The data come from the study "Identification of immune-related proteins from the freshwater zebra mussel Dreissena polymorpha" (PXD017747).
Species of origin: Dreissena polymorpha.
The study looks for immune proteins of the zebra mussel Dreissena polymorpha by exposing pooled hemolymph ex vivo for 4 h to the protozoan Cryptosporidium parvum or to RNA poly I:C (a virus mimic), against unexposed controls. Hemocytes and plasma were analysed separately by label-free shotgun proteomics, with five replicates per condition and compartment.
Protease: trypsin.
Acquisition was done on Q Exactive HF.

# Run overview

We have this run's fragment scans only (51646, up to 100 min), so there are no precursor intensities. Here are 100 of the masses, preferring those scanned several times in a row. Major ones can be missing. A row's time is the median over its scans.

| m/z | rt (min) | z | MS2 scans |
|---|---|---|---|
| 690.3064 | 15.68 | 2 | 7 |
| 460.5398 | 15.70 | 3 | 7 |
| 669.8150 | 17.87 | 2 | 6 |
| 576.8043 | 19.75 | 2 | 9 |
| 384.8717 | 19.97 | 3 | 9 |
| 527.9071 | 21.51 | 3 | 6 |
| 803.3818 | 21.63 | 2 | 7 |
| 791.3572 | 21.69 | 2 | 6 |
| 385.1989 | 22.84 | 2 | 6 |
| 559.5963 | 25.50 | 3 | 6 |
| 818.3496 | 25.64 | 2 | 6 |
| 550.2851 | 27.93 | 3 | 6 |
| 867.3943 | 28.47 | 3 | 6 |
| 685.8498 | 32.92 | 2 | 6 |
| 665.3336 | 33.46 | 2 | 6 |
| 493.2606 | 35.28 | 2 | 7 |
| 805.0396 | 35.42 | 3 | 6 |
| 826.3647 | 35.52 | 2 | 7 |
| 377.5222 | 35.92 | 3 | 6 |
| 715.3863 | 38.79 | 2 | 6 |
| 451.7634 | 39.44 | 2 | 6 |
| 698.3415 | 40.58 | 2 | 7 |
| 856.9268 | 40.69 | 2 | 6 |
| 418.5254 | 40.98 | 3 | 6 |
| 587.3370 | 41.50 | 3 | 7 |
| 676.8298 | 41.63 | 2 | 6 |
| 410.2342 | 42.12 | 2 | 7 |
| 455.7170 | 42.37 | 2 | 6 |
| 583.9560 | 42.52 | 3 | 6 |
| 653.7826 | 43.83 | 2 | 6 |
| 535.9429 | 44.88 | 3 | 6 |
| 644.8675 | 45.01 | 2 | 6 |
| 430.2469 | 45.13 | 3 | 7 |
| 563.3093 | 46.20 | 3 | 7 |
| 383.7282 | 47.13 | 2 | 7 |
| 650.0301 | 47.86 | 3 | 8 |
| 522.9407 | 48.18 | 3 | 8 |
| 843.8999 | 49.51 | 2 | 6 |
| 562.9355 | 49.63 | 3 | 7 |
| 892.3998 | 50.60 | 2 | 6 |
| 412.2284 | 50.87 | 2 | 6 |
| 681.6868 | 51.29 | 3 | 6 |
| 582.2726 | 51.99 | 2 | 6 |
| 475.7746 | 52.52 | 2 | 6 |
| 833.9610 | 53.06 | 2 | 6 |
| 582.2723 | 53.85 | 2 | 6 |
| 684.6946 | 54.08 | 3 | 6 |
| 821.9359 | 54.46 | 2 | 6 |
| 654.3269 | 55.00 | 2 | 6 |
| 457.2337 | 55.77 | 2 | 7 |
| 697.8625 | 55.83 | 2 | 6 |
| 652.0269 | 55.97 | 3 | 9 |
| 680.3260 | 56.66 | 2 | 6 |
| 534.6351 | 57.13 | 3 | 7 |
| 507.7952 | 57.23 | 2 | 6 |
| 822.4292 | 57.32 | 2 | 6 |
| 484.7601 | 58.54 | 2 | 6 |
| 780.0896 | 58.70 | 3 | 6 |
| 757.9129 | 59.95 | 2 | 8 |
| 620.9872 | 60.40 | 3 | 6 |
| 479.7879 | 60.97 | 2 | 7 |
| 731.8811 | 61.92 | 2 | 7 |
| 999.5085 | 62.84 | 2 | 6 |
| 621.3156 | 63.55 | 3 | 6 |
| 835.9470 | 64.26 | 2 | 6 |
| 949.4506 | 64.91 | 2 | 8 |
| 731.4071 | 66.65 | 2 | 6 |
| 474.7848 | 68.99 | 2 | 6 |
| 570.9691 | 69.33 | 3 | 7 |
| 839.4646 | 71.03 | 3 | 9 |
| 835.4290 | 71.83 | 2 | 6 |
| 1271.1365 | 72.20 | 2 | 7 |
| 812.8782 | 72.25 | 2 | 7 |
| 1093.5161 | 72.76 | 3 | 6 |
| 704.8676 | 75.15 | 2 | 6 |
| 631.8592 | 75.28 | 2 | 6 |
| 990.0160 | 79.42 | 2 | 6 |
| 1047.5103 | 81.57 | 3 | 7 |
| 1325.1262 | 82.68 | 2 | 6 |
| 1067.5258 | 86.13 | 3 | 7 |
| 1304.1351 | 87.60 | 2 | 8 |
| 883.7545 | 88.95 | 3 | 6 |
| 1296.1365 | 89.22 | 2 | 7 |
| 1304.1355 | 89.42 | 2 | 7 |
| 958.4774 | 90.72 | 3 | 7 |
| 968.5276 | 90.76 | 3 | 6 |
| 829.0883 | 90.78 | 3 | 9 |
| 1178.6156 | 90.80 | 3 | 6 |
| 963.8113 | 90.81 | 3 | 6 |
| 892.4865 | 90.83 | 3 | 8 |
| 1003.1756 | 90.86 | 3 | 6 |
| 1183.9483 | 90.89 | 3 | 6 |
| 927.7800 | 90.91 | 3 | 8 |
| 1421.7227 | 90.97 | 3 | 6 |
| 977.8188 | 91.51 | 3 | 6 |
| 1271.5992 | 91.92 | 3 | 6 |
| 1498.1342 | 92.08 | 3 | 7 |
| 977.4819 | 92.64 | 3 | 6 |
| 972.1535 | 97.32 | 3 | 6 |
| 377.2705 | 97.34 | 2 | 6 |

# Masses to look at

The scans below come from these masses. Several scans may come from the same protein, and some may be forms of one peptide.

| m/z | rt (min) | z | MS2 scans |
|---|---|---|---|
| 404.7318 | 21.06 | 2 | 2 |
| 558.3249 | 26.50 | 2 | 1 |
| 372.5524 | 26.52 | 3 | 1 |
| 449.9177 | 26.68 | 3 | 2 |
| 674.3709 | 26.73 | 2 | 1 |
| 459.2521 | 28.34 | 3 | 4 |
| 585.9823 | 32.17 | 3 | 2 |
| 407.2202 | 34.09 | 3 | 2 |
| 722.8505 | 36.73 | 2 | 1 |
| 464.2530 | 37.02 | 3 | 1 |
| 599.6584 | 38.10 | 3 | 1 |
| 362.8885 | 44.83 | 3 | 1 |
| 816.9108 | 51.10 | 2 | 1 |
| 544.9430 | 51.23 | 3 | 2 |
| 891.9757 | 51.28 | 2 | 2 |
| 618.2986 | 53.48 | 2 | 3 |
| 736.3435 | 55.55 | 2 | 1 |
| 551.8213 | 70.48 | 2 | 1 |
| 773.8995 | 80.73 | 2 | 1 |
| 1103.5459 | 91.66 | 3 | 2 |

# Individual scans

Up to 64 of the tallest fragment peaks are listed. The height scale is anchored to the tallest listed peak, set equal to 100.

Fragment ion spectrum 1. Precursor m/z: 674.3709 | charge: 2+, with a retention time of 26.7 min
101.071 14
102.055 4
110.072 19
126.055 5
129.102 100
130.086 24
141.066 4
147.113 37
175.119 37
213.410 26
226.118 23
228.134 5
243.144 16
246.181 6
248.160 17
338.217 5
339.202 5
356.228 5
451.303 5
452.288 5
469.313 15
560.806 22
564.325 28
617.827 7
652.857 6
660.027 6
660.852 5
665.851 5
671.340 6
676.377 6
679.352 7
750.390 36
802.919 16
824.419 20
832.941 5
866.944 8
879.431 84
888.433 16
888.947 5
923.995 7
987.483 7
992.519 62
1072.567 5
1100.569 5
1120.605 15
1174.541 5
Peak identities:
| m/z | ion |
|---|---|
| 175.119 | y1+ |
| 564.325 | y4+ |
| 679.352 | y5+ |
| 750.390 | y6+ |
| 879.431 | y7+ |
| 992.519 | y8+ |
| 1120.605 | y9+ |
| 560.806 | y9++ |
| 617.827 | y10++ |
| 228.134 | b2+ |
| 356.228 | b3+ |
| 469.313 | b4+ |
| 338.217 | b3-H2O+ |
| 339.202 | b3-NH3+ |
| 451.303 | b4-H2O+ |
| 452.288 | b4-NH3+ |
| 665.851 | prec-NH3++ |
| 243.144 | internal NK |
| 102.055 | imm E |
Candidate: INKLEADFNKR
How sure: confident
Protein: C-type lectin domain-containing protein (DPMN_100975, A0A9D4LGP6)

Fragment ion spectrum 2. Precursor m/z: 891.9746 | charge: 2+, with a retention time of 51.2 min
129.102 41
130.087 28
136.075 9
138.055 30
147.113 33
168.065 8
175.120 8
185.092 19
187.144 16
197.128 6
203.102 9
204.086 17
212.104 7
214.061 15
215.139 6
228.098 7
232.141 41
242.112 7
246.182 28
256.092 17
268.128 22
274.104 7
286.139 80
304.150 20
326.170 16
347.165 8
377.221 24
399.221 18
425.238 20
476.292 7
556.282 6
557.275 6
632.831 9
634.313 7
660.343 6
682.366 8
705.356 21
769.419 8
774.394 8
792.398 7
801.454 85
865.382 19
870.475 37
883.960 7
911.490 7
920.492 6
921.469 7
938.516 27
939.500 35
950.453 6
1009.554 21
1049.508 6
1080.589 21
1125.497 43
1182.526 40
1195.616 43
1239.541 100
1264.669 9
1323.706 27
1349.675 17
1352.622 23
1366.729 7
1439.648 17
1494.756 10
Peak identities:
| m/z | ion |
|---|---|
| 147.113 | y1+ |
| 246.182 | y2+ |
| 377.221 | y3+ |
| 476.292 | y4+ |
| 801.454 | y7+ |
| 938.516 | y8+ |
| 1009.554 | y9+ |
| 1080.589 | y10+ |
| 1195.616 | y11+ |
| 1366.729 | y12+ |
| 203.102 | b2+ |
| 304.150 | b3+ |
| 774.394 | b7+ |
| 129.102 | y1-H2O+ |
| 130.087 | y1-NH3+ |
| 920.492 | y8-H2O+ |
| 1349.675 | y12-NH3+ |
| 185.092 | b2-H2O+ |
| 286.139 | b3-H2O+ |
| 399.221 | b4-H2O+ |
| 326.170 | internal PVE |
| 425.238 | internal PVEV |
| 556.282 | internal PVEVM |
Candidate: TTTIK[+43.0058]DAAHPVEVMVK
How sure: fairly confident
Protein: Uncharacterized protein (DPMN_187043, A0A9D4I746)

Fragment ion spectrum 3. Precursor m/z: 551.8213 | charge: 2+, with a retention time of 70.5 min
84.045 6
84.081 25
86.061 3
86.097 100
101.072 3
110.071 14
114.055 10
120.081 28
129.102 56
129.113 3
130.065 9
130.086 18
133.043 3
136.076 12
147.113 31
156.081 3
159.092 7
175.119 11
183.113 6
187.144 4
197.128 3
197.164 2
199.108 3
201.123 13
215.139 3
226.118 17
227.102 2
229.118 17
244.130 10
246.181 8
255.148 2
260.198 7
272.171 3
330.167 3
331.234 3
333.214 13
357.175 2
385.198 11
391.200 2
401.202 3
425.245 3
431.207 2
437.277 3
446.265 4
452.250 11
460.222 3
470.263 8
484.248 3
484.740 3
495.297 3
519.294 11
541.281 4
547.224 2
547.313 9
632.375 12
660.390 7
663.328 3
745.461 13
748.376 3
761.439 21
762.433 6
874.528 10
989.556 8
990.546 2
Peak identities:
| m/z | ion |
|---|---|
| 147.113 | y1+ |
| 260.198 | y2+ |
| 331.234 | y3+ |
| 446.265 | y4+ |
| 547.313 | y5+ |
| 660.390 | y6+ |
| 761.439 | y7+ |
| 874.528 | y8+ |
| 989.556 | y9+ |
| 229.118 | b2+ |
| 129.102 | y1-H2O+ |
| 130.086 | y1-NH3+ |
| 425.245 | b4-H2O+ |
| 201.123 | a2+ |
| 330.167 | internal DIT |
| 401.202 | internal ITDA |
| 84.081 | imm K-NH3 |
| 86.097 | imm L/I |
Candidate: IDITITDALK
How sure: confident
Protein: threonine--tRNA ligase (DPMN_048285, A0A9D4DAY6)

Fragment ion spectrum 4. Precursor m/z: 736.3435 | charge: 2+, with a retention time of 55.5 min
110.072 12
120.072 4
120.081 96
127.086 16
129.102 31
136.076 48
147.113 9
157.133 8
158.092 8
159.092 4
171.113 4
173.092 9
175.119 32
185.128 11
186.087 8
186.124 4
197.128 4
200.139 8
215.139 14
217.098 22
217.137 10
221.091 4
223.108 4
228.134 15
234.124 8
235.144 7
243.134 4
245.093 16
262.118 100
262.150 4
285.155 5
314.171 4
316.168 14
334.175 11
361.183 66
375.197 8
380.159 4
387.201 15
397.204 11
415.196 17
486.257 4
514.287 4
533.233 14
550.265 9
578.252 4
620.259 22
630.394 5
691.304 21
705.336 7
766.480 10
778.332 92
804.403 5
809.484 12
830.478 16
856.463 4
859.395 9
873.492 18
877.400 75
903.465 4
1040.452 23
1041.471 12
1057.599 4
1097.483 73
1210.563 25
Peak identities:
| m/z | ion |
|---|---|
| 175.119 | y1+ |
| 361.183 | y3+ |
| 533.233 | y5+ |
| 620.259 | y6+ |
| 691.304 | y7+ |
| 778.332 | y8+ |
| 877.400 | y9+ |
| 1040.452 | y10+ |
| 1097.483 | y11+ |
| 1210.563 | y12+ |
| 262.118 | b2+ |
| 375.197 | b3+ |
| 158.092 | y1-NH3+ |
| 859.395 | y9-H2O+ |
| 245.093 | b2-NH3+ |
| 415.196 | b4-NH3+ |
| 578.252 | b5-NH3+ |
| 234.124 | a2+ |
| 171.113 | internal LG |
| 200.139 | internal NL-CO |
| 221.091 | internal GY |
| 228.134 | internal NL |
| 285.155 | internal NLG |
| 334.175 | internal LGY |
| 120.081 | imm F |
| 136.076 | imm Y |
Candidate: FNLGYVSASGDGER
How sure: confident
Protein: threonine--tRNA ligase (DPMN_048285, A0A9D4DAY6)

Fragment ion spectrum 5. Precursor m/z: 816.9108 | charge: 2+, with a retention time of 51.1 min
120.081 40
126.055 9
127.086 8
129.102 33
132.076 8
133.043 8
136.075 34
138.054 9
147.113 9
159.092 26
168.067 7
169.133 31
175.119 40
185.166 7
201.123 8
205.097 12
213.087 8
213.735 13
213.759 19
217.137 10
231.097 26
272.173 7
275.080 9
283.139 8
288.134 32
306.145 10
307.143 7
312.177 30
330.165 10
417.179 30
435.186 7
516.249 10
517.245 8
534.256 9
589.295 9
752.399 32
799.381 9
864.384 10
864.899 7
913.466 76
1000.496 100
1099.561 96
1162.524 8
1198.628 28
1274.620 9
Peak identities:
| m/z | ion |
|---|---|
| 175.119 | y1+ |
| 312.177 | y2+ |
| 913.466 | y7+ |
| 1000.496 | y8+ |
| 1099.561 | y9+ |
| 1198.628 | y10+ |
| 205.097 | b2+ |
| 306.145 | b3+ |
| 435.186 | b4+ |
| 534.256 | b5+ |
| 799.381 | y6-NH3+ |
| 288.134 | b3-H2O+ |
| 417.179 | b4-H2O+ |
| 516.249 | b5-H2O+ |
| 213.087 | internal TE-H2O |
| 231.097 | internal TE |
| 330.165 | internal TEV |
| 120.081 | imm F |
| 136.075 | imm Y |
Candidate: GFTEVVSPNIYNHR
How sure: confident
Protein: threonine--tRNA ligase (DPMN_048285, A0A9D4DAY6)

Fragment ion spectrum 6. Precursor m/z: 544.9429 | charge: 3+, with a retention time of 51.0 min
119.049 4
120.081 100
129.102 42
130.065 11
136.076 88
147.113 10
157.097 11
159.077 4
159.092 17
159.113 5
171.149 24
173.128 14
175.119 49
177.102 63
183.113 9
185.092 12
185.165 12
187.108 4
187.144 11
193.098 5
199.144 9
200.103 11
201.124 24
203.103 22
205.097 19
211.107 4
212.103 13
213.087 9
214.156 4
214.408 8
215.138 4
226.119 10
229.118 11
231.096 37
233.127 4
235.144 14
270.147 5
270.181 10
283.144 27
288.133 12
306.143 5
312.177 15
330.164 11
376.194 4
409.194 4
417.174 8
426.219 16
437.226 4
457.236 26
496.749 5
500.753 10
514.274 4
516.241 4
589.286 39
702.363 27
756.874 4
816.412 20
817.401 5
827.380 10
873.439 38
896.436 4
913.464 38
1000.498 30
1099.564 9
Same neutral mass as scan 5, in a different charge state and at about the same time. The peaks in common include scan 5's b2+, b3+, y1+, y2+, y7+, y8+ and y9+.
Peak identities:
| m/z | ion |
|---|---|
| 175.119 | y1+ |
| 312.177 | y2+ |
| 426.219 | y3+ |
| 589.286 | y4+ |
| 702.363 | y5+ |
| 816.412 | y6+ |
| 913.464 | y7+ |
| 457.236 | y7++ |
| 1000.498 | y8+ |
| 500.753 | y8++ |
| 1099.564 | y9+ |
| 205.097 | b2+ |
| 306.143 | b3+ |
| 817.401 | b8+ |
| 409.194 | y3-NH3+ |
| 896.436 | y7-NH3+ |
| 288.133 | b3-H2O+ |
| 417.174 | b4-H2O+ |
| 516.241 | b5-H2O+ |
| 177.102 | a2+ |
| 157.097 | internal SP-CO |
| 159.113 | internal VS-CO |
| 171.149 | internal VV-CO |
| 185.092 | internal SP |
| 187.108 | internal VS |
| 199.144 | internal VV |
| 201.124 | internal EV-CO |
| 203.103 | internal TE-CO |
| 211.107 | internal EV-H2O |
| 212.103 | internal PN |
| 213.087 | internal TE-H2O |
| 229.118 | internal EV |
| 231.096 | internal TE |
| 330.164 | internal TEV |
| 120.081 | imm F |
| 136.076 | imm Y |
Candidate: GFTEVVSPNIYNHR
How sure: confident
Protein: threonine--tRNA ligase (DPMN_048285, A0A9D4DAY6)

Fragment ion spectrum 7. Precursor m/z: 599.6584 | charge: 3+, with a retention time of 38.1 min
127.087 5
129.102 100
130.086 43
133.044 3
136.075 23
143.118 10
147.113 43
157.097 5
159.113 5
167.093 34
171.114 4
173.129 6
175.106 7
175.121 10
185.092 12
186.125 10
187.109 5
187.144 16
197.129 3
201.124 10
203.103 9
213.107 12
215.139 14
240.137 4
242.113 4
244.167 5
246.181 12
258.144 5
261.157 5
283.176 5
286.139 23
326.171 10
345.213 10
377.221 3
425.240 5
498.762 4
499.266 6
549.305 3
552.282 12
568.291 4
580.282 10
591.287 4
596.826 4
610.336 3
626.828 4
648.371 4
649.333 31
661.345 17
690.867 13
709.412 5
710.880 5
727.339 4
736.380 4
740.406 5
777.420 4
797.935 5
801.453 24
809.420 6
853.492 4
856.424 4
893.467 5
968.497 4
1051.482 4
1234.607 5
Compared with scan 2, this peptide measures about 14.02 Da heavier. Recurring here: scan 2's b2+, y1+, y2+, y3+ and y7+.
Peak identities:
| m/z | ion |
|---|---|
| 147.113 | y1+ |
| 246.181 | y2+ |
| 377.221 | y3+ |
| 801.453 | y7+ |
| 626.828 | y11++ |
| 690.867 | y12++ |
| 797.935 | y14++ |
| 203.103 | b2+ |
| 498.762 | b9++ |
| 596.826 | b11++ |
| 661.345 | b12++ |
| 710.880 | b13++ |
| 129.102 | y1-H2O+ |
| 130.086 | y1-NH3+ |
| 1234.607 | y11-H2O+ |
| 185.092 | b2-H2O+ |
| 286.139 | b3-H2O+ |
| 175.106 | a2+ |
| 326.171 | internal PVE |
| 425.240 | internal PVEV |
Candidate: TTTIKDAAH[+57.0215]PVEVMVK
How sure: tentative
Next best: TTTIK[+57.0215]DAAHPVEVMVK (doubtful)
The doubt is over which residue is modified.
Protein: Uncharacterized protein (DPMN_187043, A0A9D4I746), if the peptide is right

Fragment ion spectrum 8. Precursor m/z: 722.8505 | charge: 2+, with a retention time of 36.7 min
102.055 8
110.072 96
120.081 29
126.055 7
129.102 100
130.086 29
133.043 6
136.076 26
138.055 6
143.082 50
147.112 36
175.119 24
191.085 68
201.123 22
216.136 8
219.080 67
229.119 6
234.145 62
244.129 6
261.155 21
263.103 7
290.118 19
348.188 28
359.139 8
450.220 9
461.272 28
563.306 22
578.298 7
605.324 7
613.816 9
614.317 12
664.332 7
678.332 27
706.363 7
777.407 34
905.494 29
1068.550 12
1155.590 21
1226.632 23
Peak identities:
| m/z | ion |
|---|---|
| 147.112 | y1+ |
| 234.145 | y2+ |
| 450.220 | y4+ |
| 563.306 | y5+ |
| 678.332 | y6+ |
| 777.407 | y7+ |
| 905.494 | y8+ |
| 1068.550 | y9+ |
| 1155.590 | y10+ |
| 578.298 | y10++ |
| 1226.632 | y11+ |
| 613.816 | y11++ |
| 219.080 | b2+ |
| 290.118 | b3+ |
| 129.102 | y1-H2O+ |
| 130.086 | y1-NH3+ |
| 216.136 | y2-H2O+ |
| 359.139 | b4-H2O+ |
| 191.085 | a2+ |
| 201.123 | internal IS |
| 229.119 | internal DI |
| 102.055 | imm E |
| 136.076 | imm Y |
| 614.317 | y11++ isotope |
Candidate: SMASYKVDISESK
How sure: confident
Protein: C-type lectin domain-containing protein (DPMN_100975, A0A9D4LGP6)

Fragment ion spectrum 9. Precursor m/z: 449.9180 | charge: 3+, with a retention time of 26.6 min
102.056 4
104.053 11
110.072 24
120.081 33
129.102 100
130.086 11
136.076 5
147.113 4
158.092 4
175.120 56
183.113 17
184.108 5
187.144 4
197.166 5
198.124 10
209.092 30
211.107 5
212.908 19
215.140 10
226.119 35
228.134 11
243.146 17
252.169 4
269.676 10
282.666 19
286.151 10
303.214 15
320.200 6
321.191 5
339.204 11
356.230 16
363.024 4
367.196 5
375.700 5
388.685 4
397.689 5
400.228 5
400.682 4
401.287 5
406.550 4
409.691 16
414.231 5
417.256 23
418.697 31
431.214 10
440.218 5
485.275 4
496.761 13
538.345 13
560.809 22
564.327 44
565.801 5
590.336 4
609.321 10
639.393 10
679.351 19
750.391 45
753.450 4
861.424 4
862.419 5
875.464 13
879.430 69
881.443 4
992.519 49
The same neutral mass as scan 1, at another charge and at about the same time. The peaks in common include scan 1's b3+, y1+, y4+, y5+, y6+, y7+, y8+ and y9++.
Peak identities:
| m/z | ion |
|---|---|
| 175.120 | y1+ |
| 303.214 | y2+ |
| 417.256 | y3+ |
| 564.327 | y4+ |
| 282.666 | y4++ |
| 679.351 | y5+ |
| 750.391 | y6+ |
| 375.700 | y6++ |
| 879.430 | y7+ |
| 440.218 | y7++ |
| 992.519 | y8+ |
| 496.761 | y8++ |
| 560.809 | y9++ |
| 228.134 | b2+ |
| 356.230 | b3+ |
| 158.092 | y1-NH3+ |
| 400.228 | y3-NH3+ |
| 861.424 | y7-H2O+ |
| 431.214 | y7-H2O++ |
| 609.321 | y10-NH3++ |
| 211.107 | b2-NH3+ |
| 339.204 | b3-NH3+ |
| 243.146 | internal NK |
| 485.275 | internal NKLE |
| 102.056 | imm E |
| 120.081 | imm F |
Candidate: INKLEADFNKR
How sure: confident
Protein: C-type lectin domain-containing protein (DPMN_100975, A0A9D4LGP6)

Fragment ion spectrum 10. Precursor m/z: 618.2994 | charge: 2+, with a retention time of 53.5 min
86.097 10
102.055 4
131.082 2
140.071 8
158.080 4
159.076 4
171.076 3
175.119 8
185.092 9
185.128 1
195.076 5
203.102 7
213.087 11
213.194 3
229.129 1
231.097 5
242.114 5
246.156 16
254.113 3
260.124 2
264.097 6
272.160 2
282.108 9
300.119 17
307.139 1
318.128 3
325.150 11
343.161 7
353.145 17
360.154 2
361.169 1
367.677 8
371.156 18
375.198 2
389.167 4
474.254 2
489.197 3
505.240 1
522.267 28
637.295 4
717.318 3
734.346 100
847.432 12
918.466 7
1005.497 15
Peak identities: no assignments
Candidate: no reliable match

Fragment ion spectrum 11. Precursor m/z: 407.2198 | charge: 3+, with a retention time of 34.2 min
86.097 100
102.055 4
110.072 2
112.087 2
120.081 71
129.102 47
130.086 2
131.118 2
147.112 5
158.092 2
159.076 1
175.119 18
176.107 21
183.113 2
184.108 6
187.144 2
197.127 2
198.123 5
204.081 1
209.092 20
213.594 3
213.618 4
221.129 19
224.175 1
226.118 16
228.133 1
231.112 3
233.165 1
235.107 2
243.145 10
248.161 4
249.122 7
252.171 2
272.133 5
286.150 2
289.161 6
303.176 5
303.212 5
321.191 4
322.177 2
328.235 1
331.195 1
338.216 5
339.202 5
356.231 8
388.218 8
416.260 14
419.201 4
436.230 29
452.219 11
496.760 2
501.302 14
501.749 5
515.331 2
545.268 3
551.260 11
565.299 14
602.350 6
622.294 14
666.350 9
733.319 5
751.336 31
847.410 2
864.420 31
Peak identities:
| m/z | ion |
|---|---|
| 175.119 | y1+ |
| 289.161 | y2+ |
| 436.230 | y3+ |
| 551.260 | y4+ |
| 622.294 | y5+ |
| 751.336 | y6+ |
| 864.420 | y7+ |
| 496.760 | y8++ |
| 228.133 | b2+ |
| 356.231 | b3+ |
| 158.092 | y1-NH3+ |
| 272.133 | y2-NH3+ |
| 419.201 | y3-NH3+ |
| 733.319 | y6-H2O+ |
| 545.268 | y9-NH3++ |
| 338.216 | b3-H2O+ |
| 339.202 | b3-NH3+ |
| 328.235 | a3+ |
| 243.145 | internal NK |
| 86.097 | imm L/I |
| 102.055 | imm E |
| 112.087 | imm R-NH3 |
| 120.081 | imm F |
Candidate: INKLEADFNR
How sure: confident
Protein: C-type lectin domain-containing protein (DPMN_100975, A0A9D4LGP6)

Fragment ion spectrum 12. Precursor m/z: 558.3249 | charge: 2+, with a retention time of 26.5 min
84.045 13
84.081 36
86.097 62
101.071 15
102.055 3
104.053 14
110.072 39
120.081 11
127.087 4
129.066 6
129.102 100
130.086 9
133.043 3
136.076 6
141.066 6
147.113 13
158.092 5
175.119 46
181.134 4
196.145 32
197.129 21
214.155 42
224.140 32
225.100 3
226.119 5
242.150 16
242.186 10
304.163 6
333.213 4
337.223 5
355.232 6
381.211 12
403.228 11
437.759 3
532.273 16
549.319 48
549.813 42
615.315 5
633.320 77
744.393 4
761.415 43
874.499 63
Peak identities:
| m/z | ion |
|---|---|
| 175.119 | y1+ |
| 304.163 | y2+ |
| 403.228 | y3+ |
| 532.273 | y4+ |
| 633.320 | y5+ |
| 761.415 | y6+ |
| 381.211 | y6++ |
| 874.499 | y7+ |
| 242.150 | b2+ |
| 355.232 | b3+ |
| 158.092 | y1-NH3+ |
| 615.315 | y5-H2O+ |
| 744.393 | y6-NH3+ |
| 224.140 | b2-H2O+ |
| 337.223 | b3-H2O+ |
| 101.071 | a1+ |
| 214.155 | a2+ |
| 549.319 | prec-H2O++ |
| 549.813 | prec-NH3++ |
| 242.186 | internal LK |
| 84.045 | imm E-H2O |
| 84.081 | imm K-NH3 |
| 86.097 | imm L/I |
| 102.055 | imm E |
Candidate: QLLKTEVER
How sure: confident
Protein: C-type lectin domain-containing protein (DPMN_100975, A0A9D4LGP6)

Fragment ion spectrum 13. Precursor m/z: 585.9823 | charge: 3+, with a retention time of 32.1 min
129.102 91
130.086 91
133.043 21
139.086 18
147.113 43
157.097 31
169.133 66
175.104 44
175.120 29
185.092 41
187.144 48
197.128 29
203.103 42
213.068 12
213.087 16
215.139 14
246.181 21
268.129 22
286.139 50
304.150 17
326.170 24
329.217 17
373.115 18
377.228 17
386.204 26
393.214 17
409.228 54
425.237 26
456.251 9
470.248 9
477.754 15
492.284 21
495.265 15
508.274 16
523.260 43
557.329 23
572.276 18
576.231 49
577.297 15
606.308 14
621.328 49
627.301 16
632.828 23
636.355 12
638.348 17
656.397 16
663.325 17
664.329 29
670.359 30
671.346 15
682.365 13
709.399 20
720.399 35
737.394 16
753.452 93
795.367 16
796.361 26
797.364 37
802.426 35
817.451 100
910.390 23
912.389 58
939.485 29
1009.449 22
Against scan 2, the neutral mass is about 27.01 Da lighter. Recurring here: scan 2's b2+, b3+, y1+ and y2+.
Peak identities:
| m/z | ion |
|---|---|
| 147.113 | y1+ |
| 246.181 | y2+ |
| 393.214 | y3+ |
| 492.284 | y4+ |
| 621.328 | y5+ |
| 720.399 | y6+ |
| 817.451 | y7+ |
| 409.228 | y7++ |
| 477.754 | y8++ |
| 606.308 | y11++ |
| 670.359 | y12++ |
| 203.103 | b2+ |
| 304.150 | b3+ |
| 802.426 | b8+ |
| 939.485 | b9+ |
| 470.248 | b9++ |
| 632.828 | b12++ |
| 682.365 | b13++ |
| 129.102 | y1-H2O+ |
| 130.086 | y1-NH3+ |
| 329.217 | y3-CH4SO+ |
| 557.329 | y5-CH4SO+ |
| 656.397 | y6-CH4SO+ |
| 753.452 | y7-CH4SO+ |
| 377.228 | y7-CH4SO++ |
| 185.092 | b2-H2O+ |
| 286.139 | b3-H2O+ |
| 175.104 | a2+ |
| 169.133 | internal PV-CO |
| 187.144 | internal TI-CO |
| 197.128 | internal PV |
| 215.139 | internal TI |
| 326.170 | internal PVE |
| 386.204 | internal KDAA |
| 425.237 | internal PVEV |
| 572.276 | internal PVEVM[+15.9949] |
| 671.346 | internal PVEVM[+15.9949]V |
Candidate: TTTIKDAAHPVEVM[+15.9949]VK
How sure: confident
Protein: Uncharacterized protein (DPMN_187043, A0A9D4I746)

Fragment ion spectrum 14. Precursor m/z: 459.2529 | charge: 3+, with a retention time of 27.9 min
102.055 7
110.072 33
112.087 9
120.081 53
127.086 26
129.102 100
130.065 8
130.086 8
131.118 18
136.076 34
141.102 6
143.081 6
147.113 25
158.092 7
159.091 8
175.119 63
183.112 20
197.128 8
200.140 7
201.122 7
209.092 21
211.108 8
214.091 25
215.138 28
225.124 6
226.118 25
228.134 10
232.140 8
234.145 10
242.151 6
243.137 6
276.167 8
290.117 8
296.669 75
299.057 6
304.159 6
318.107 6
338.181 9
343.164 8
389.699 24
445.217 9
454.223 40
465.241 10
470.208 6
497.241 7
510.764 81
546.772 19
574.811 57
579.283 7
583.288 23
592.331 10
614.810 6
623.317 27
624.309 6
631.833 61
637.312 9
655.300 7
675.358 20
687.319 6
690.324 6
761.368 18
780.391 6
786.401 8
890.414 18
Compared with scan 11, the neutral mass is about 156.10 Da heavier. Recurring here: scan 11's b2+ and y1+. Shifted by that mass, divided by the ion's charge: that scan's y3+ to 592.331 (y4+ here), y8++ to 574.811 (y9++ here).
Peak identities:
| m/z | ion |
|---|---|
| 175.119 | y1+ |
| 592.331 | y4+ |
| 296.669 | y4++ |
| 389.699 | y6++ |
| 454.223 | y7++ |
| 510.764 | y8++ |
| 574.811 | y9++ |
| 631.833 | y10++ |
| 228.134 | b2+ |
| 158.092 | y1-NH3+ |
| 761.368 | y6-NH3+ |
| 890.414 | y7-NH3+ |
| 445.217 | y7-H2O++ |
| 623.317 | y10-NH3++ |
| 211.108 | b2-NH3+ |
| 200.140 | a2+ |
| 102.055 | imm E |
| 112.087 | imm R-NH3 |
| 120.081 | imm F |
Candidate: INKLEADFNRR
How sure: confident
Protein: C-type lectin domain-containing protein (DPMN_100975, A0A9D4LGP6)

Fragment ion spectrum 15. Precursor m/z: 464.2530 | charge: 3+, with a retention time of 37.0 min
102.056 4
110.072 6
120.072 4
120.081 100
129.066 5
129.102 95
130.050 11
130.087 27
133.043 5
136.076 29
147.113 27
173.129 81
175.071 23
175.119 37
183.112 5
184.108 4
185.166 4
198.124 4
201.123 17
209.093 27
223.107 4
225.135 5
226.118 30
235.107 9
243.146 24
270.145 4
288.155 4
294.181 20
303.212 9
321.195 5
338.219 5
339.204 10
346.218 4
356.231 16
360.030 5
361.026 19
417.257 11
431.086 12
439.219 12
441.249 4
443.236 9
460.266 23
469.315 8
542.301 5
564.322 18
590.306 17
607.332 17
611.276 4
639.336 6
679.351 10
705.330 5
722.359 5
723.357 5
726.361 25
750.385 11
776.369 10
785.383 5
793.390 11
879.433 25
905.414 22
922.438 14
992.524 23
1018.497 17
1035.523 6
Relative to scan 9, this peptide measures about 43.00 Da heavier. Recurring here: that scan's b3+ and y1+. Moved by the same mass: scan 9's y2+ to 346.218, y3+ to 460.266, y4+ to 607.332, y5+ to 722.359, y6+ to 793.390.
Peak identities:
| m/z | ion |
|---|---|
| 175.119 | y1+ |
| 346.218 | y2+ |
| 460.266 | y3+ |
| 607.332 | y4+ |
| 722.359 | y5+ |
| 793.390 | y6+ |
| 922.438 | y7+ |
| 1035.523 | y8+ |
| 639.336 | y10++ |
| 356.231 | b3+ |
| 469.315 | b4+ |
| 443.236 | y3-NH3+ |
| 590.306 | y4-NH3+ |
| 705.330 | y5-NH3+ |
| 776.369 | y6-NH3+ |
| 905.414 | y7-NH3+ |
| 1018.497 | y8-NH3+ |
| 338.219 | b3-H2O+ |
| 339.204 | b3-NH3+ |
| 102.056 | imm E |
| 120.081 | imm F |
Candidate: INKLEADFNK[+43.0058]R
How sure: fairly confident
Protein: C-type lectin domain-containing protein (DPMN_100975, A0A9D4LGP6)

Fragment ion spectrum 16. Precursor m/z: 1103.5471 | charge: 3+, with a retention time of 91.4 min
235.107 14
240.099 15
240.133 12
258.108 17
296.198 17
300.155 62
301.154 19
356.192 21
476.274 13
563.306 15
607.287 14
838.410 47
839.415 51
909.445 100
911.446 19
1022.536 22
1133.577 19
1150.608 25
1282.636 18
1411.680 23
Peak identities: no assignments
Candidate: unidentified

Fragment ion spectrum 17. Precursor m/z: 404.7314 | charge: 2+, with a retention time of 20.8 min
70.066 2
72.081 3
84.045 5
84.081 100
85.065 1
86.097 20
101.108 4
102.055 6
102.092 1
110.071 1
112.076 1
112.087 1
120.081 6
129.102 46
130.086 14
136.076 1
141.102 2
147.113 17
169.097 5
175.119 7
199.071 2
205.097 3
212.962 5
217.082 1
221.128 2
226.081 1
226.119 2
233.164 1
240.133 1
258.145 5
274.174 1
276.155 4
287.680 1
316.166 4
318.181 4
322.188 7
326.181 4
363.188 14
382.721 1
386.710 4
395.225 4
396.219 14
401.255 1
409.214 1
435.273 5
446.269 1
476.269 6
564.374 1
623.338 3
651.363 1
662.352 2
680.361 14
Peak identities:
| m/z | ion |
|---|---|
| 147.113 | y1+ |
| 276.155 | y2+ |
| 363.188 | y3+ |
| 476.269 | y4+ |
| 623.338 | y5+ |
| 680.361 | y6+ |
| 446.269 | b4+ |
| 662.352 | b6+ |
| 129.102 | y1-H2O+ |
| 130.086 | y1-NH3+ |
| 258.145 | y2-H2O+ |
| 169.097 | b2-NH3+ |
| 316.166 | b3-NH3+ |
| 101.108 | a1+ |
| 396.219 | prec-NH3++ |
| 318.181 | internal GFL |
| 84.045 | imm E-H2O |
| 84.081 | imm K-NH3 |
| 86.097 | imm L/I |
| 102.055 | imm E |
| 120.081 | imm F |
Candidate: KGFLSEK
How sure: confident
Protein: C-type lectin domain-containing protein (DPMN_100975, A0A9D4LGP6)

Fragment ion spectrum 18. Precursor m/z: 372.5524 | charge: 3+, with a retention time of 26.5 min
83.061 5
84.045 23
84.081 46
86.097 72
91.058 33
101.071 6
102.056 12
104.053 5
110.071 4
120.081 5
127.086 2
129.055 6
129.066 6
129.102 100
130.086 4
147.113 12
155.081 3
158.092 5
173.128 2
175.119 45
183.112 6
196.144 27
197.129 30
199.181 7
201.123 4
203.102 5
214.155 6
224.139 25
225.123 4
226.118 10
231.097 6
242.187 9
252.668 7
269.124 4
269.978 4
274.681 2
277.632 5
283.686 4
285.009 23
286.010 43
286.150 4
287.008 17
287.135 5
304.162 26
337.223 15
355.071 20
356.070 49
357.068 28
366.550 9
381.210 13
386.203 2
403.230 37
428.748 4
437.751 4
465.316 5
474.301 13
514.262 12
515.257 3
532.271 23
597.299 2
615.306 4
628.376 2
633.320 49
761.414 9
The same neutral mass as scan 12, at another charge and at about the same time. Recurring here: that scan's y1+, y2+, y3+, y4+, y5+, y6+ and y6++.
Peak identities:
| m/z | ion |
|---|---|
| 175.119 | y1+ |
| 304.162 | y2+ |
| 403.230 | y3+ |
| 532.271 | y4+ |
| 633.320 | y5+ |
| 761.414 | y6+ |
| 381.210 | y6++ |
| 437.751 | y7++ |
| 158.092 | y1-NH3+ |
| 286.150 | y2-H2O+ |
| 287.135 | y2-NH3+ |
| 386.203 | y3-NH3+ |
| 514.262 | y4-H2O+ |
| 615.306 | y5-H2O+ |
| 428.748 | y7-H2O++ |
| 224.139 | b2-H2O+ |
| 225.123 | b2-NH3+ |
| 337.223 | b3-H2O+ |
| 465.316 | b4-H2O+ |
| 283.686 | b5-H2O++ |
| 101.071 | a1+ |
| 214.155 | a2+ |
| 366.550 | prec-H2O+++ |
| 84.045 | imm E-H2O |
| 84.081 | imm K-NH3 |
| 86.097 | imm L/I |
| 102.056 | imm E |
Candidate: QLLKTEVER
How sure: confident
Protein: C-type lectin domain-containing protein (DPMN_100975, A0A9D4LGP6)

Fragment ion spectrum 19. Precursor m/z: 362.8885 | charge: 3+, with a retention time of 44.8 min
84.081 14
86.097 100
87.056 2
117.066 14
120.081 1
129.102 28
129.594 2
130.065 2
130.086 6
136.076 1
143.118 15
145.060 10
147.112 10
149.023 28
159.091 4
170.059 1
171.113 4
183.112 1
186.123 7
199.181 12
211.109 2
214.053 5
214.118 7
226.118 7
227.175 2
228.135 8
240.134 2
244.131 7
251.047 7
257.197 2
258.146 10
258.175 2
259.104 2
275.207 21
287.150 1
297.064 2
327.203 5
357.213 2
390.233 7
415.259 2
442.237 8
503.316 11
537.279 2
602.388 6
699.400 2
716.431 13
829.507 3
Peak identities:
| m/z | ion |
|---|---|
| 147.112 | y1+ |
| 275.207 | y2+ |
| 390.233 | y3+ |
| 503.316 | y4+ |
| 602.388 | y5+ |
| 716.431 | y6+ |
| 829.507 | y7+ |
| 415.259 | y7++ |
| 145.060 | b2+ |
| 258.146 | b3+ |
| 129.102 | y1-H2O+ |
| 130.086 | y1-NH3+ |
| 257.197 | y2-H2O+ |
| 129.594 | y2-NH3++ |
| 699.400 | y6-NH3+ |
| 240.134 | b3-H2O+ |
| 117.066 | a2+ |
| 357.213 | prec-NH3+++ |
| 143.118 | internal GL-CO |
| 171.113 | internal GL |
| 186.123 | internal NV-CO |
| 199.181 | internal LI-CO |
| 214.118 | internal NV |
| 227.175 | internal LI |
| 228.135 | internal IN |
| 327.203 | internal INV |
| 84.081 | imm K-NH3 |
| 86.097 | imm L/I |
| 87.056 | imm N |
Candidate: SGLINVLDKK
How sure: confident
Protein: C-type lectin domain-containing protein (DPMN_100975, A0A9D4LGP6)

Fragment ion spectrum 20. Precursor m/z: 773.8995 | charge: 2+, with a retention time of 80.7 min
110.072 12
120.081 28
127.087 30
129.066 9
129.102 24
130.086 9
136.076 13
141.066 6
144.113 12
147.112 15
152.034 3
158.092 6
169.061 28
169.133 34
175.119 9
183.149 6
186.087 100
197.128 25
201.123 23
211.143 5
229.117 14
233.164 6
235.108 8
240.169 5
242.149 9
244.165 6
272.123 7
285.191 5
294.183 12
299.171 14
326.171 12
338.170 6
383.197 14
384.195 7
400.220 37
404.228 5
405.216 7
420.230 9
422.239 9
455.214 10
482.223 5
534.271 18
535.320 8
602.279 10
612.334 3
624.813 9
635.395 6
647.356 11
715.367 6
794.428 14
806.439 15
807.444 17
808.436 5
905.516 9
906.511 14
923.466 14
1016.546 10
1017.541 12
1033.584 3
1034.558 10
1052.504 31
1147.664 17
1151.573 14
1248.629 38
Peak identities:
| m/z | ion |
|---|---|
| 147.112 | y1+ |
| 420.230 | y3+ |
| 534.271 | y4+ |
| 647.356 | y5+ |
| 794.428 | y6+ |
| 923.466 | y7+ |
| 1052.504 | y8+ |
| 1151.573 | y9+ |
| 1248.629 | y10+ |
| 624.813 | y10++ |
| 186.087 | b2+ |
| 299.171 | b3+ |
| 129.102 | y1-H2O+ |
| 130.086 | y1-NH3+ |
| 169.061 | b2-NH3+ |
| 158.092 | a2+ |
| 326.171 | internal PVE |
| 455.214 | internal PVEE |
| 602.279 | internal PVEEF |
| 715.367 | internal PVEEFI |
| 120.081 | imm F |
Candidate: GQLPVEEFINC[+57.0215]LK
How sure: confident
Protein: Glycerol-3-phosphate dehydrogenase [NAD(+)] (DPMN_078479, A0A9D4BQ97)

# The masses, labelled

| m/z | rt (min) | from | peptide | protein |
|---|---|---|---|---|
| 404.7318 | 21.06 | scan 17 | KGFLSEK | C-type lectin domain-containing protein (A0A9D4LGP6) |
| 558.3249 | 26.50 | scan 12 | QLLKTEVER | C-type lectin domain-containing protein (A0A9D4LGP6) |
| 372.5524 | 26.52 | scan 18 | QLLKTEVER | C-type lectin domain-containing protein (A0A9D4LGP6) |
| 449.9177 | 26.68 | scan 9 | INKLEADFNKR | C-type lectin domain-containing protein (A0A9D4LGP6) |
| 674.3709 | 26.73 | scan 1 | INKLEADFNKR | C-type lectin domain-containing protein (A0A9D4LGP6) |
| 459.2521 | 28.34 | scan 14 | INKLEADFNRR | C-type lectin domain-containing protein (A0A9D4LGP6) |
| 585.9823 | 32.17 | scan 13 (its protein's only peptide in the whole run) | TTTIKDAAHPVEVM[+15.9949]VK | Uncharacterized protein (A0A9D4I746) (rests on one peptide) |
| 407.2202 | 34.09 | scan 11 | INKLEADFNR | C-type lectin domain-containing protein (A0A9D4LGP6) |
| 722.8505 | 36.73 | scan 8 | SMASYKVDISESK | C-type lectin domain-containing protein (A0A9D4LGP6) |
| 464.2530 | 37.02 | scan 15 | INKLEADFNK[+43.0058]R | C-type lectin domain-containing protein (A0A9D4LGP6) |
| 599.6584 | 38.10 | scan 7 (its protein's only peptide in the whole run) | TTTIKDAAH[+57.0215]PVEVMVK (uncertain) | Uncharacterized protein (A0A9D4I746), if the peptide is right (rests on one peptide) |
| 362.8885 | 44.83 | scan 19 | SGLINVLDKK | C-type lectin domain-containing protein (A0A9D4LGP6) |
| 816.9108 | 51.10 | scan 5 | GFTEVVSPNIYNHR | threonine--tRNA ligase (A0A9D4DAY6) |
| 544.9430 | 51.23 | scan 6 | GFTEVVSPNIYNHR | threonine--tRNA ligase (A0A9D4DAY6) |
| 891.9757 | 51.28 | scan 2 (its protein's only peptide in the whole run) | TTTIK[+43.0058]DAAHPVEVMVK | Uncharacterized protein (A0A9D4I746) (rests on one peptide) |
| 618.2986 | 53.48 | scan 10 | unassigned | - |
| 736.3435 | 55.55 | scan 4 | FNLGYVSASGDGER | threonine--tRNA ligase (A0A9D4DAY6) |
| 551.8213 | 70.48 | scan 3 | IDITITDALK | threonine--tRNA ligase (A0A9D4DAY6) |
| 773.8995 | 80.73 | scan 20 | GQLPVEEFINC[+57.0215]LK | Glycerol-3-phosphate dehydrogenase [NAD(+)] (A0A9D4BQ97) |
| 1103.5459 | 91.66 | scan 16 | unassigned | - |

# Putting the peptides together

- Scans 1, 8, 9, 11, 12, 14, 15, 17, 18 and 19: 7 peptides of C-type lectin domain-containing protein (DPMN_100975, A0A9D4LGP6). These scans cover residues 20-29, 97-112, 206-218, 306-316 and 334-344 of its 485 residues.
- Scans 3, 4, 5 and 6: 3 peptides of threonine--tRNA ligase (DPMN_048285, A0A9D4DAY6). These scans cover residues 342-355, 518-527 and 545-558 of its 703 residues.